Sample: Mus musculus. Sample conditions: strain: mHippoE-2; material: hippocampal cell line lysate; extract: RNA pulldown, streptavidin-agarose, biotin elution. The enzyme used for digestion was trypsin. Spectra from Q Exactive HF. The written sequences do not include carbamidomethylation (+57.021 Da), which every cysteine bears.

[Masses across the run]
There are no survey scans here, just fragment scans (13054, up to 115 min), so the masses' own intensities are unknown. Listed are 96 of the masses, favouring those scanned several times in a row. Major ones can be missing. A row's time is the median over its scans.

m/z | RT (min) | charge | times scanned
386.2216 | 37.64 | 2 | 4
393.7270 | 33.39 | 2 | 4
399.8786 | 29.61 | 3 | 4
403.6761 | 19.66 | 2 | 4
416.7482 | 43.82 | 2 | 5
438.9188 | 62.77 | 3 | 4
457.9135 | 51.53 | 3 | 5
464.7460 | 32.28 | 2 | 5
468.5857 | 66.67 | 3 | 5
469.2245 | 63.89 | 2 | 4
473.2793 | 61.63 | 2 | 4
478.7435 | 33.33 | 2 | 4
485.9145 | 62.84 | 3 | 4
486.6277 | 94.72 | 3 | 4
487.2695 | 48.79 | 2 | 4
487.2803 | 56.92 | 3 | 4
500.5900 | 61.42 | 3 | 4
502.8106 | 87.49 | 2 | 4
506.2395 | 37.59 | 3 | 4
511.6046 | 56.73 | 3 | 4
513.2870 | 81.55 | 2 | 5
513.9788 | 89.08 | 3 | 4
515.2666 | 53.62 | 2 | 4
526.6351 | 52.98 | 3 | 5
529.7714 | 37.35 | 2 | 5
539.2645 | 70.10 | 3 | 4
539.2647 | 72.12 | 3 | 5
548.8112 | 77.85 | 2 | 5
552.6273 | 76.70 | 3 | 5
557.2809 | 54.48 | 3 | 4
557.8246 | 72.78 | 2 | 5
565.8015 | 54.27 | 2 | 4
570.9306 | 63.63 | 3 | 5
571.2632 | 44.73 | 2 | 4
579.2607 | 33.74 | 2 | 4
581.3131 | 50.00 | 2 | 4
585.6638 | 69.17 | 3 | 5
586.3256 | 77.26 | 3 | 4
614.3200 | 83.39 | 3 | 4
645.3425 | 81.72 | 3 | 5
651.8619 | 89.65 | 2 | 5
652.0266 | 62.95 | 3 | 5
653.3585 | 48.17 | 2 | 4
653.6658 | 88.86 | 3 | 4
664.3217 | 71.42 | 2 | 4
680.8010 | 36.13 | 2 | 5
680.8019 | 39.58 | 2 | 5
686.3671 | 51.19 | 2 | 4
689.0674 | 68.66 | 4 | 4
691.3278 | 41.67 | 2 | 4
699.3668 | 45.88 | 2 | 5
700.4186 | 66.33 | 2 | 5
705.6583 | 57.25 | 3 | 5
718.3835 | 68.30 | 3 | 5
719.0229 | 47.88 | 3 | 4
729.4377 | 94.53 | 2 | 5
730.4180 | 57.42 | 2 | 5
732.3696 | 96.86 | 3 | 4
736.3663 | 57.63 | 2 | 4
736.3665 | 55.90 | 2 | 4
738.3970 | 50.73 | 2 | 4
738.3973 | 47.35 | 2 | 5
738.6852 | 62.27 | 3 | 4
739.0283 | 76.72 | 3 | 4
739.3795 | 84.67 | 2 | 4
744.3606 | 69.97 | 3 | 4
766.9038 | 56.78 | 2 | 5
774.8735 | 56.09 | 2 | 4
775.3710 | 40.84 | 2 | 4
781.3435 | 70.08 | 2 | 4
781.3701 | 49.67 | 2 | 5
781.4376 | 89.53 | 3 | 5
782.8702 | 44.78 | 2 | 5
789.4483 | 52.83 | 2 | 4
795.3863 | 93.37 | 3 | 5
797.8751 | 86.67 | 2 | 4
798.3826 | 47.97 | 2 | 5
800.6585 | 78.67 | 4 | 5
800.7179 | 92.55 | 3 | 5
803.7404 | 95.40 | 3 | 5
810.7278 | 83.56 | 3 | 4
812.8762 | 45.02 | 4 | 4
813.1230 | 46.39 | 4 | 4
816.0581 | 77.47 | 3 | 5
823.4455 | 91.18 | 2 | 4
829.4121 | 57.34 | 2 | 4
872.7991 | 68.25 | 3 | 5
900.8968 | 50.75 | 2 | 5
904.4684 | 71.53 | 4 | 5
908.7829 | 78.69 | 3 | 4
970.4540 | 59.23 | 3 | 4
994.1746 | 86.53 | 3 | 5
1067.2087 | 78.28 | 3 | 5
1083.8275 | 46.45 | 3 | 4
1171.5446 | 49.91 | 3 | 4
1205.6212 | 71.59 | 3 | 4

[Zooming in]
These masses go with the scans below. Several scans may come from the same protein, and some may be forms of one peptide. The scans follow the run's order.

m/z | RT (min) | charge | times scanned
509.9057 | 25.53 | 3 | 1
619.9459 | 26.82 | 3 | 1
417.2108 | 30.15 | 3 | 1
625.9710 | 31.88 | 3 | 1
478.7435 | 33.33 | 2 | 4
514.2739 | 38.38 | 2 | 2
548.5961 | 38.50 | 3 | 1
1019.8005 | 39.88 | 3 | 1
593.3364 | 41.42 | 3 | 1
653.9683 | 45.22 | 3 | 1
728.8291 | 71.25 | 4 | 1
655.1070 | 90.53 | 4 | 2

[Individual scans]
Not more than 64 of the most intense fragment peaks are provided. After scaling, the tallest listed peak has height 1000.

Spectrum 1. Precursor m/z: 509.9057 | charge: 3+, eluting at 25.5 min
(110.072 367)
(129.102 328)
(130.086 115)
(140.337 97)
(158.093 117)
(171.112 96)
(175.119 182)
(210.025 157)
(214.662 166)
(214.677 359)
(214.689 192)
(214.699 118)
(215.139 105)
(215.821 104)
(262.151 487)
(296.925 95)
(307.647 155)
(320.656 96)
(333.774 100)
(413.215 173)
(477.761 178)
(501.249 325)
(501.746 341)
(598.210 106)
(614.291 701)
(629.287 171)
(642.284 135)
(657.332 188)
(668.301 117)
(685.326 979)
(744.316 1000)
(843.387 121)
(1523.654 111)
Proposed peptides: {"DREVNAVDSEHEK": "90%"}
From: Insulin-degrading enzyme (Ide, Q9JHR7)
Identified fragments:
(110.072 367) Imm-H
(129.102 328) y(1)-H2O+
(130.086 115) y(1)-NH3+
(140.337 97) ?
(158.093 117) ?
(171.112 96) int. AV
(175.119 182) ?
(210.025 157) ?
(214.662 166) ?
(214.677 359) ?
(214.689 192) ?
(214.699 118) ?
(215.139 105) ?
(215.821 104) ?
(262.151 487) ?
(296.925 95) ?
(307.647 155) b(5)++
(320.656 96) ?
(333.774 100) ?
(413.215 173) y(3)+
(477.761 178) ?
(501.249 325) ?
(501.746 341) ?
(598.210 106) ?
(614.291 701) b(5)+
(629.287 171) y(5)+
(642.284 135) ?
(657.332 188) a(6)+
(668.301 117) b(6)-NH3+
(685.326 979) b(6)+
(744.316 1000) y(6)+
(843.387 121) y(7)+
(1523.654 111) ?

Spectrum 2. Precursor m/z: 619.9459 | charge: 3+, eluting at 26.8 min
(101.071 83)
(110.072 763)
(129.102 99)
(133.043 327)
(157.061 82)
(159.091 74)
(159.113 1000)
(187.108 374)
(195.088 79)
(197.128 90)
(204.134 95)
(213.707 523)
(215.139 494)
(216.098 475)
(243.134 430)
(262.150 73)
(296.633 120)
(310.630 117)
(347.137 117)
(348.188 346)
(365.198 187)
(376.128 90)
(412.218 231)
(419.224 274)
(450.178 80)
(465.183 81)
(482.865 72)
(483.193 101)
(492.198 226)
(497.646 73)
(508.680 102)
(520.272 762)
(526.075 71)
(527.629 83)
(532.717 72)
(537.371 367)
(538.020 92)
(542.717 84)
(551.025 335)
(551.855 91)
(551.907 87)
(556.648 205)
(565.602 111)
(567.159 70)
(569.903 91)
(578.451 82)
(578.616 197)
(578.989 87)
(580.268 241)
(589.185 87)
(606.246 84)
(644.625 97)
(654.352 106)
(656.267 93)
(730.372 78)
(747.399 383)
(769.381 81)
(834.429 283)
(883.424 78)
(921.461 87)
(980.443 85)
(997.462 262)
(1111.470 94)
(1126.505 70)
Proposed peptides: {"SVCSQSSSNSSQVTAGSGK": "99%"}
From: CDKN2A-interacting protein (Cdkn2aip, Q8BI72)
Identified fragments:
(101.071 83) Imm-Q
(110.072 763) ?
(129.102 99) y(1)-H2O+
(133.043 327) Imm-C(cam)
(157.061 82) ?
(159.091 74) ?
(159.113 1000) a(2)+
(187.108 374) b(2)+
(195.088 79) ?
(197.128 90) ?
(204.134 95) y(2)+
(213.707 523) ?
(215.139 494) ?
(216.098 475) int. AGS
(243.134 430) ?
(262.150 73) ?
(296.633 120) ?
(310.630 117) ?
(347.137 117) b(3)+
(348.188 346) y(4)+
(365.198 187) y(8)-H2O++
(376.128 90) int. CSQ
(412.218 231) ?
(419.224 274) y(5)+
(450.178 80) ?
(465.183 81) ?
(482.865 72) ?
(483.193 101) ?
(492.198 226) ?
(497.646 73) ?
(508.680 102) ?
(520.272 762) y(6)+
(526.075 71) ?
(527.629 83) ?
(532.717 72) ?
(537.371 367) ?
(538.020 92) ?
(542.717 84) ?
(551.025 335) ?
(551.855 91) ?
(551.907 87) ?
(556.648 205) ?
(565.602 111) ?
(567.159 70) ?
(569.903 91) ?
(578.451 82) ?
(578.616 197) ?
(578.989 87) ?
(580.268 241) ?
(589.185 87) ?
(606.246 84) ?
(644.625 97) ?
(654.352 106) ?
(656.267 93) ?
(730.372 78) y(8)-NH3+
(747.399 383) y(8)+
(769.381 81) ?
(834.429 283) y(9)+
(883.424 78) ?
(921.461 87) y(10)+
(980.443 85) ?
(997.462 262) ?
(1111.470 94) ?
(1126.505 70) ?

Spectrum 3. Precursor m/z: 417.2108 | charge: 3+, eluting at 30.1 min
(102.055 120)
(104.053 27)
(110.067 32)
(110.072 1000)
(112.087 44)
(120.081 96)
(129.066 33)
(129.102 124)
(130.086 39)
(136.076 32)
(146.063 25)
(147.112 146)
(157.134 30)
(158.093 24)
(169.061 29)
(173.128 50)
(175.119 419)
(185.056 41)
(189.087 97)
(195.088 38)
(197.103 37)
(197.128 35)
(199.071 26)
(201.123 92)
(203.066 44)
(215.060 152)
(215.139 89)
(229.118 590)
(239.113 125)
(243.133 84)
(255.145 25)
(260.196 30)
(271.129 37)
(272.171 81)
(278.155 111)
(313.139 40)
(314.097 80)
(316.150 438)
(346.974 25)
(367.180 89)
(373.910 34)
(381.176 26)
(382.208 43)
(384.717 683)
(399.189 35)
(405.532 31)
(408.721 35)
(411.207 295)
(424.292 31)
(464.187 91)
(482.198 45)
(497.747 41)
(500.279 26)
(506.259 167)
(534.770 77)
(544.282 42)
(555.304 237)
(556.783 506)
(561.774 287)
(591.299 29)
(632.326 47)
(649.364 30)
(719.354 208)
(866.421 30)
Proposed peptides: {"HTQN[+0.9840]GRPWPR": "99%"}
From: RNA-binding motif, single-stranded-interacting protein 3 (Rbms3, Q8BWL5)
Identified fragments:
(102.055 120) ?
(104.053 27) ?
(110.067 32) ?
(110.072 1000) Imm-H
(112.087 44) Imm-R-NH3
(120.081 96) ?
(129.066 33) ?
(129.102 124) ?
(130.086 39) ?
(136.076 32) ?
(146.063 25) ?
(147.112 146) ?
(157.134 30) ?
(158.093 24) y(1)-NH3+
(169.061 29) ?
(173.128 50) ?
(175.119 419) y(1)+
(185.056 41) ?
(189.087 97) ?
(195.088 38) ?
(197.103 37) ?
(197.128 35) ?
(199.071 26) ?
(201.123 92) ?
(203.066 44) ?
(215.060 152) ?
(215.139 89) ?
(229.118 590) ?
(239.113 125) b(2)+
(243.133 84) ?
(255.145 25) y(2)-NH3+
(260.196 30) ?
(271.129 37) ?
(272.171 81) y(2)+
(278.155 111) y(4)++
(313.139 40) ?
(314.097 80) ?
(316.150 438) ?
(346.974 25) ?
(367.180 89) ?
(373.910 34) ?
(381.176 26) ?
(382.208 43) ?
(384.717 683) y(6)++
(399.189 35) ?
(405.532 31) ?
(408.721 35) ?
(411.207 295) p-H2O+++
(424.292 31) ?
(464.187 91) b(4)-H2O+
(482.198 45) b(4)+
(497.747 41) y(8)-NH3++
(500.279 26) ?
(506.259 167) y(8)++
(534.770 77) ?
(544.282 42) ?
(555.304 237) y(4)+
(556.783 506) y(9)++
(561.774 287) ?
(591.299 29) ?
(632.326 47) ?
(649.364 30) ?
(719.354 208) ?
(866.421 30) y(7)-NH3+

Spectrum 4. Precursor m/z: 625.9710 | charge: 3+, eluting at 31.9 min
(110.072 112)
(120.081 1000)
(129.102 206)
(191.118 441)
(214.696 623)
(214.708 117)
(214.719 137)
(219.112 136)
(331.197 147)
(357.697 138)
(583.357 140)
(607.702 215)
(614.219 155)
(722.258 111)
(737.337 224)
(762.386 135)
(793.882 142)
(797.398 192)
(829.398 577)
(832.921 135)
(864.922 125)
Proposed peptides: {"FAALM[+15.9949]QHQATDKDQAGK": "90%"}
From: Lariat debranching enzyme (Dbr1, Q923B1)
Identified fragments:
(110.072 112) Imm-H
(120.081 1000) Imm-F
(129.102 206) y(1)-H2O+
(191.118 441) a(2)+
(214.696 623) ?
(214.708 117) ?
(214.719 137) ?
(219.112 136) b(2)+
(331.197 147) ?
(357.697 138) ?
(583.357 140) ?
(607.702 215) ?
(614.219 155) ?
(722.258 111) ?
(737.337 224) b(13)++
(762.386 135) ?
(793.882 142) y(14)++
(797.398 192) y(15)-CH4SO++
(829.398 577) y(15)++
(832.921 135) y(16)-CH4SO++
(864.922 125) y(16)++

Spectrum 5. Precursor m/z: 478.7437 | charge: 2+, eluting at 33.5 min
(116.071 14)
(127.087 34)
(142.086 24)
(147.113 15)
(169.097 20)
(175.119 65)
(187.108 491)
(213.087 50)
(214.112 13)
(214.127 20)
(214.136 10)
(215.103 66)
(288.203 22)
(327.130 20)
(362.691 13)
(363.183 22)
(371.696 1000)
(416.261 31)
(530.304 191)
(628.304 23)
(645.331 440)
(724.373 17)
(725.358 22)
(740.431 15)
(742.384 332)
Proposed peptides: {"VDQTAAHSK": "75%"}
From: SET-binding protein (Setbp1, Q9Z180), if the peptide is right
Identified fragments:
(116.071 14) ?
(127.087 34) ?
(142.086 24) ?
(147.113 15) y(1)+
(169.097 20) ?
(175.119 65) ?
(187.108 491) a(2)+
(213.087 50) ?
(214.112 13) ?
(214.127 20) ?
(214.136 10) ?
(215.103 66) b(2)+
(288.203 22) ?
(327.130 20) ?
(362.691 13) y(7)-H2O++
(363.183 22) y(7)-NH3++
(371.696 1000) y(7)++
(416.261 31) ?
(530.304 191) ?
(628.304 23) ?
(645.331 440) ?
(724.373 17) y(7)-H2O+
(725.358 22) y(7)-NH3+
(740.431 15) ?
(742.384 332) y(7)+

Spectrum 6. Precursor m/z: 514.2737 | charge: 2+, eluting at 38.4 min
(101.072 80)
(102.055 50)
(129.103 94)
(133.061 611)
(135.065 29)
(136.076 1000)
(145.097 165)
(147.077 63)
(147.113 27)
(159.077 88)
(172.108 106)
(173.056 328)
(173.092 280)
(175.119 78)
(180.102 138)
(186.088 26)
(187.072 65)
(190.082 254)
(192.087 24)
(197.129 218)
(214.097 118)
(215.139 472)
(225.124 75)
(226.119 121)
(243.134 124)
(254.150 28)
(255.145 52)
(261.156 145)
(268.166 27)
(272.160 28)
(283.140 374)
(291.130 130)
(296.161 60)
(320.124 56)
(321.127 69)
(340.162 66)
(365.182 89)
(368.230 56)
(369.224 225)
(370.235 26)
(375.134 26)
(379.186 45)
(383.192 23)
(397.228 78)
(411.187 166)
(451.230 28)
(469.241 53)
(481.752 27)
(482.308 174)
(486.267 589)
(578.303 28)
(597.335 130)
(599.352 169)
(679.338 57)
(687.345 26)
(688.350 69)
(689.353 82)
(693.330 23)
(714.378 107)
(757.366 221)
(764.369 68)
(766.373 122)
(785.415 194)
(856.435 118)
Proposed peptides: {"ELADLPQNK": "99%"}
From: CDKN2A-interacting protein (Cdkn2aip, Q8BI72)
Identified fragments:
(101.072 80) Imm-Q
(102.055 50) a(1)+
(129.103 94) y(1)-H2O+
(133.061 611) ?
(135.065 29) ?
(136.076 1000) ?
(145.097 165) ?
(147.077 63) ?
(147.113 27) y(1)+
(159.077 88) ?
(172.108 106) ?
(173.056 328) ?
(173.092 280) ?
(175.119 78) ?
(180.102 138) ?
(186.088 26) ?
(187.072 65) ?
(190.082 254) ?
(192.087 24) ?
(197.129 218) ?
(214.097 118) ?
(215.139 472) a(2)+
(225.124 75) b(2)-H2O+
(226.119 121) ?
(243.134 124) b(2)+
(254.150 28) ?
(255.145 52) ?
(261.156 145) y(2)+
(268.166 27) ?
(272.160 28) ?
(283.140 374) ?
(291.130 130) ?
(296.161 60) b(3)-H2O+
(320.124 56) ?
(321.127 69) ?
(340.162 66) int. PQN
(365.182 89) ?
(368.230 56) ?
(369.224 225) ?
(370.235 26) ?
(375.134 26) ?
(379.186 45) ?
(383.192 23) ?
(397.228 78) ?
(411.187 166) b(4)-H2O+
(451.230 28) ?
(469.241 53) y(4)-NH3+
(481.752 27) ?
(482.308 174) ?
(486.267 589) y(4)+
(578.303 28) ?
(597.335 130) ?
(599.352 169) y(5)+
(679.338 57) ?
(687.345 26) ?
(688.350 69) ?
(689.353 82) ?
(693.330 23) ?
(714.378 107) y(6)+
(757.366 221) ?
(764.369 68) ?
(766.373 122) ?
(785.415 194) y(7)+
(856.435 118) ?
Probable co-eluting peptide: TAVCDIPPR (2+), giving b(2)+ 173.092, y(1)+ 175.119, b(3)+ 272.160, y(3)+ 369.224, y(4)+ 482.308, y(5)+ 597.335, y(6)+ 757.366, y(7)+ 856.435

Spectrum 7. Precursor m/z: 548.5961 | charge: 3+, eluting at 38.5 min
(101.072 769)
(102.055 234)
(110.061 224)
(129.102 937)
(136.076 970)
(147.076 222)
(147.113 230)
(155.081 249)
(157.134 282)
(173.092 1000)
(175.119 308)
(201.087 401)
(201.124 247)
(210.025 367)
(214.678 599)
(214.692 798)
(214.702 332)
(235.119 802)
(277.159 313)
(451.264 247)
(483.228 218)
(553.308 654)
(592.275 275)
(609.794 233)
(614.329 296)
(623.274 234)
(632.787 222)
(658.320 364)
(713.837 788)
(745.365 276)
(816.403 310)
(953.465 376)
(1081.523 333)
Proposed peptides: {"AEQPHQHAMYYLR": "99%"}
From: Insulin-degrading enzyme (Ide, Q9JHR7)
Identified fragments:
(101.072 769) Imm-Q
(102.055 234) Imm-E
(110.061 224) ?
(129.102 937) ?
(136.076 970) Imm-Y
(147.076 222) ?
(147.113 230) ?
(155.081 249) ?
(157.134 282) ?
(173.092 1000) a(2)+
(175.119 308) y(1)+
(201.087 401) b(2)+
(201.124 247) ?
(210.025 367) ?
(214.678 599) ?
(214.692 798) ?
(214.702 332) ?
(235.119 802) int. PH
(277.159 313) ?
(451.264 247) y(3)+
(483.228 218) ?
(553.308 654) ?
(592.275 275) ?
(609.794 233) y(9)++
(614.329 296) y(4)+
(623.274 234) ?
(632.787 222) ?
(658.320 364) y(10)++
(713.837 788) y(11)-NH3++
(745.365 276) y(5)+
(816.403 310) y(6)+
(953.465 376) y(7)+
(1081.523 333) y(8)+

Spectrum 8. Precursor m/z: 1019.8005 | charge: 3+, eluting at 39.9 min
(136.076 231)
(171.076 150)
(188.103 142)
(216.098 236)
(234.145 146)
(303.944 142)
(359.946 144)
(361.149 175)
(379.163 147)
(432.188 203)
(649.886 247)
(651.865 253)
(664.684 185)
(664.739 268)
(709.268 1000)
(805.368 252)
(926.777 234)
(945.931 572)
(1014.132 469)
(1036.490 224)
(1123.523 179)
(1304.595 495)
Proposed peptides: {"QSYAPAPHPM[+15.9949]APPSPSTNSSSNSSGEQLSK": "90%"}
From: RNA-binding motif, single-stranded-interacting protein 3 (Rbms3, Q8BWL5)
Identified fragments:
(136.076 231) Imm-Y
(171.076 150) ?
(188.103 142) a(2)+
(216.098 236) b(2)+
(234.145 146) y(2)+
(303.944 142) ?
(359.946 144) ?
(361.149 175) b(3)-H2O+
(379.163 147) b(3)+
(432.188 203) b(4)-H2O+
(649.886 247) ?
(651.865 253) ?
(664.684 185) ?
(664.739 268) ?
(709.268 1000) ?
(805.368 252) y(16)++
(926.777 234) ?
(945.931 572) y(19)++
(1014.132 469) p-NH3+++
(1036.490 224) y(10)+
(1123.523 179) y(11)+
(1304.595 495) y(26)++

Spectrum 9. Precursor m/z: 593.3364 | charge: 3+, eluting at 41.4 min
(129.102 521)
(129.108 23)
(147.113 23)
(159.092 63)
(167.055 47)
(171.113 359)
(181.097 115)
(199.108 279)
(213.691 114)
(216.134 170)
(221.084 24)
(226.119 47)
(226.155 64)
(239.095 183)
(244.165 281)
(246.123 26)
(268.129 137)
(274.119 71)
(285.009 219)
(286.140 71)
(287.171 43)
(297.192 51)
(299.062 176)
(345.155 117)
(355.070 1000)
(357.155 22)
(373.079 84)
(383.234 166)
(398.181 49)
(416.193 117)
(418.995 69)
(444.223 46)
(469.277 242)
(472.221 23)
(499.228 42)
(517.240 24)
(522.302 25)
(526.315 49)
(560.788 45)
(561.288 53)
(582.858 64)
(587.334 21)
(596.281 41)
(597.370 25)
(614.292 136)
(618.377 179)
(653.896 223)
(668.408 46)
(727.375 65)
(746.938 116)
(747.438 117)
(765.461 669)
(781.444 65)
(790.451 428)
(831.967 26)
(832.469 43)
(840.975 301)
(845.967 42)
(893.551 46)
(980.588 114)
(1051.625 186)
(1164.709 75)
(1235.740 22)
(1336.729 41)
Proposed peptides: {"PTSWAAIASKPAKPQPK": "90%"}
Identified fragments:
(129.102 521) y(1)-H2O+
(129.108 23) ?
(147.113 23) y(1)+
(159.092 63) Imm-W
(167.055 47) ?
(171.113 359) a(2)+
(181.097 115) b(2)-H2O+
(199.108 279) b(2)+
(213.691 114) ?
(216.134 170) int. SK
(221.084 24) ?
(226.119 47) int. PQ
(226.155 64) y(2)-H2O+
(239.095 183) ?
(244.165 281) y(2)+
(246.123 26) int. SW-CO
(268.129 137) b(3)-H2O+
(274.119 71) int. SW
(285.009 219) ?
(286.140 71) b(3)+
(287.171 43) int. ASK
(297.192 51) int. KPA
(299.062 176) ?
(345.155 117) int. SWA
(355.070 1000) ?
(357.155 22) ?
(373.079 84) ?
(383.234 166) y(7)++
(398.181 49) ?
(416.193 117) int. SWAA
(418.995 69) ?
(444.223 46) a(4)+
(469.277 242) y(4)+
(472.221 23) b(4)+
(499.228 42) ?
(517.240 24) ?
(522.302 25) int. PAKPQ
(526.315 49) y(10)++
(560.788 45) ?
(561.288 53) ?
(582.858 64) y(11)++
(587.334 21) p-H2O+++
(596.281 41) b(6)-H2O+
(597.370 25) y(5)+
(614.292 136) b(6)+
(618.377 179) y(12)++
(653.896 223) y(13)++
(668.408 46) y(6)+
(727.375 65) b(7)+
(746.938 116) y(14)++
(747.438 117) y(14)++ isotope
(765.461 669) y(7)+
(781.444 65) y(15)-H2O++
(790.451 428) y(15)++
(831.967 26) y(16)-H2O++
(832.469 43) y(16)-NH3++
(840.975 301) y(16)++
(845.967 42) ?
(893.551 46) y(8)+
(980.588 114) y(9)+
(1051.625 186) y(10)+
(1164.709 75) y(11)+
(1235.740 22) y(12)+
(1336.729 41) ?

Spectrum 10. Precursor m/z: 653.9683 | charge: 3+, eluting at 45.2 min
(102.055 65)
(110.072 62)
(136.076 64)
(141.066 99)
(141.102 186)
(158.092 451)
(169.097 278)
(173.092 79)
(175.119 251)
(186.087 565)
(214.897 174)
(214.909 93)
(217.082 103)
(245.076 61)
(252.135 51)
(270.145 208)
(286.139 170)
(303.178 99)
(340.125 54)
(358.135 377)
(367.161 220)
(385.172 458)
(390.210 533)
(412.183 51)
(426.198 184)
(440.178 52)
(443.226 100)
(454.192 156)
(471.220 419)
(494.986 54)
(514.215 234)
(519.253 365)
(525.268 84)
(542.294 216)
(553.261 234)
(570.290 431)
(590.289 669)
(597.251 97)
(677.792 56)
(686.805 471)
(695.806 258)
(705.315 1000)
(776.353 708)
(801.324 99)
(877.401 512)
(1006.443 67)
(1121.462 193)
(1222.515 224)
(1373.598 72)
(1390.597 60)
Proposed peptides: {"NAGDLVPATDETADAESGAR": "99%"}
From: CDKN2A-interacting protein (Cdkn2aip, Q8BI72)
Identified fragments:
(102.055 65) Imm-E
(110.072 62) ?
(136.076 64) ?
(141.066 99) ?
(141.102 186) int. PA-CO
(158.092 451) a(2)+
(169.097 278) int. PA
(173.092 79) int. AT
(175.119 251) y(1)+
(186.087 565) b(2)+
(214.897 174) ?
(214.909 93) ?
(217.082 103) int. TD
(245.076 61) int. DE
(252.135 51) int. PAT-H2O
(270.145 208) int. PAT
(286.139 170) int. GDL
(303.178 99) y(3)+
(340.125 54) b(4)-H2O+
(358.135 377) b(4)+
(367.161 220) ?
(385.172 458) int. PATD
(390.210 533) y(4)+
(412.183 51) ?
(426.198 184) ?
(440.178 52) ?
(443.226 100) a(5)+
(454.192 156) b(5)-NH3+
(471.220 419) b(5)+
(494.986 54) ?
(514.215 234) int. PATDE
(519.253 365) y(5)+
(525.268 84) ?
(542.294 216) a(6)+
(553.261 234) b(6)-NH3+
(570.290 431) b(6)+
(590.289 669) y(6)+
(597.251 97) ?
(677.792 56) ?
(686.805 471) y(14)-H2O++
(695.806 258) y(14)++
(705.315 1000) y(7)+
(776.353 708) y(8)+
(801.324 99) ?
(877.401 512) y(9)+
(1006.443 67) y(10)+
(1121.462 193) y(11)+
(1222.515 224) y(12)+
(1373.598 72) ?
(1390.597 60) y(14)+

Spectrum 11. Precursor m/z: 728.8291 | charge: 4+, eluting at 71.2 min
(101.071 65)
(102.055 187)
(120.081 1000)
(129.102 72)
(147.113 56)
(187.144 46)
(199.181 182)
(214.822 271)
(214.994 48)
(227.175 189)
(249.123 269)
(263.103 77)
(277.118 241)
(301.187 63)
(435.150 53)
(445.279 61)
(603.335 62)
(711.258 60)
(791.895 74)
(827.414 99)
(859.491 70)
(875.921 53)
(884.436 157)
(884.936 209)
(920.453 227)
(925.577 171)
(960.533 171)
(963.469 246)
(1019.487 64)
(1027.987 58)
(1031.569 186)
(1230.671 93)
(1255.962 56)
Proposed peptides: {"FEGDFDFESANAQFNREELDKEFK": "90%"}
From: Protein LSM14 homolog B (Lsm14b, Q8CGC4)
Identified fragments:
(101.071 65) Imm-Q
(102.055 187) Imm-E
(120.081 1000) Imm-F
(129.102 72) y(1)-H2O+
(147.113 56) y(1)+
(187.144 46) ?
(199.181 182) ?
(214.822 271) ?
(214.994 48) ?
(227.175 189) ?
(249.123 269) a(2)+
(263.103 77) int. DF
(277.118 241) b(2)+
(301.187 63) ?
(435.150 53) int. GDFD
(445.279 61) ?
(603.335 62) ?
(711.258 60) b(6)+
(791.895 74) y(12)++
(827.414 99) y(13)++
(859.491 70) ?
(875.921 53) y(14)-NH3++
(884.436 157) y(14)++
(884.936 209) y(14)++ isotope
(920.453 227) ?
(925.577 171) ?
(960.533 171) ?
(963.469 246) y(16)++
(1019.487 64) ?
(1027.987 58) y(17)++
(1031.569 186) ?
(1230.671 93) ?
(1255.962 56) ?

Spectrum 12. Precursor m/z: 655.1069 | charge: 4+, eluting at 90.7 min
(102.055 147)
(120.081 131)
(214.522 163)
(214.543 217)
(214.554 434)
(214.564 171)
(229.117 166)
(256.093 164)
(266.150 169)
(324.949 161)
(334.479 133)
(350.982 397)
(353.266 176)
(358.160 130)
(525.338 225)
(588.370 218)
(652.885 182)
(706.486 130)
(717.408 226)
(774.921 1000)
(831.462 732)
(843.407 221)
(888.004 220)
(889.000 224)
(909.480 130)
Proposed peptides: {"GSEIEDLVLLDEEARPVNLPPALK": "90%"}
From: CDKN2A-interacting protein (Cdkn2aip, Q8BI72)
Identified fragments:
(102.055 147) Imm-E
(120.081 131) ?
(214.522 163) ?
(214.543 217) ?
(214.554 434) ?
(214.564 171) ?
(229.117 166) int. DL
(256.093 164) b(3)-H2O+
(266.150 169) int. PPA
(324.949 161) ?
(334.479 133) ?
(350.982 397) ?
(353.266 176) ?
(358.160 130) int. IED
(525.338 225) y(5)+
(588.370 218) y(11)++
(652.885 182) y(12)++
(706.486 130) ?
(717.408 226) y(13)++
(774.921 1000) y(14)++
(831.462 732) y(15)++
(843.407 221) b(8)+
(888.004 220) y(16)++
(889.000 224) ?
(909.480 130) ?

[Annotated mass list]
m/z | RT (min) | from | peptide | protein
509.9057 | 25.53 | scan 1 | DREVNAVDSEHEK | Ide
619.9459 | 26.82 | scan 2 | SVCSQSSSNSSQVTAGSGK | Cdkn2aip
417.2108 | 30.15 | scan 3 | HTQN[+0.9840]GRPWPR | Rbms3
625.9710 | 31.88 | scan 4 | FAALM[+15.9949]QHQATDKDQAGK | Dbr1
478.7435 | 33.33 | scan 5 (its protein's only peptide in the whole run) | VDQTAAHSK (uncertain) | Setbp1, if the peptide is right (rests on one peptide)
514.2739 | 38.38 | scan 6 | ELADLPQNK | Cdkn2aip
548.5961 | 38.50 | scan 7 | AEQPHQHAMYYLR | Ide
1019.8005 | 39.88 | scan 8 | QSYAPAPHPM[+15.9949]APPSPSTNSSSNSSGEQLSK | Rbms3
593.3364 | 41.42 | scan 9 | PTSWAAIASKPAKPQPK | -
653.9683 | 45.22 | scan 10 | NAGDLVPATDETADAESGAR | Cdkn2aip
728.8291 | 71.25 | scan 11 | FEGDFDFESANAQFNREELDKEFK | Lsm14b
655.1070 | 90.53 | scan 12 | GSEIEDLVLLDEEARPVNLPPALK | Cdkn2aip

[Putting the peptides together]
- Scans 1 and 7: 2 peptides of Insulin-degrading enzyme (Ide, Q9JHR7). These scans cover residues 180-192 and 675-687 of its 1019 residues.
- Scans 2, 6, 10 and 12: 4 peptides of CDKN2A-interacting protein (Cdkn2aip, Q8BI72). These scans cover residues 42-61, 204-222, 470-478 and 534-557 of its 563 residues.
- Scans 3 and 8: 2 peptides of RNA-binding motif, single-stranded-interacting protein 3 (Rbms3, Q8BWL5). These scans cover residues 26-55 and 231-240 of its 431 residues.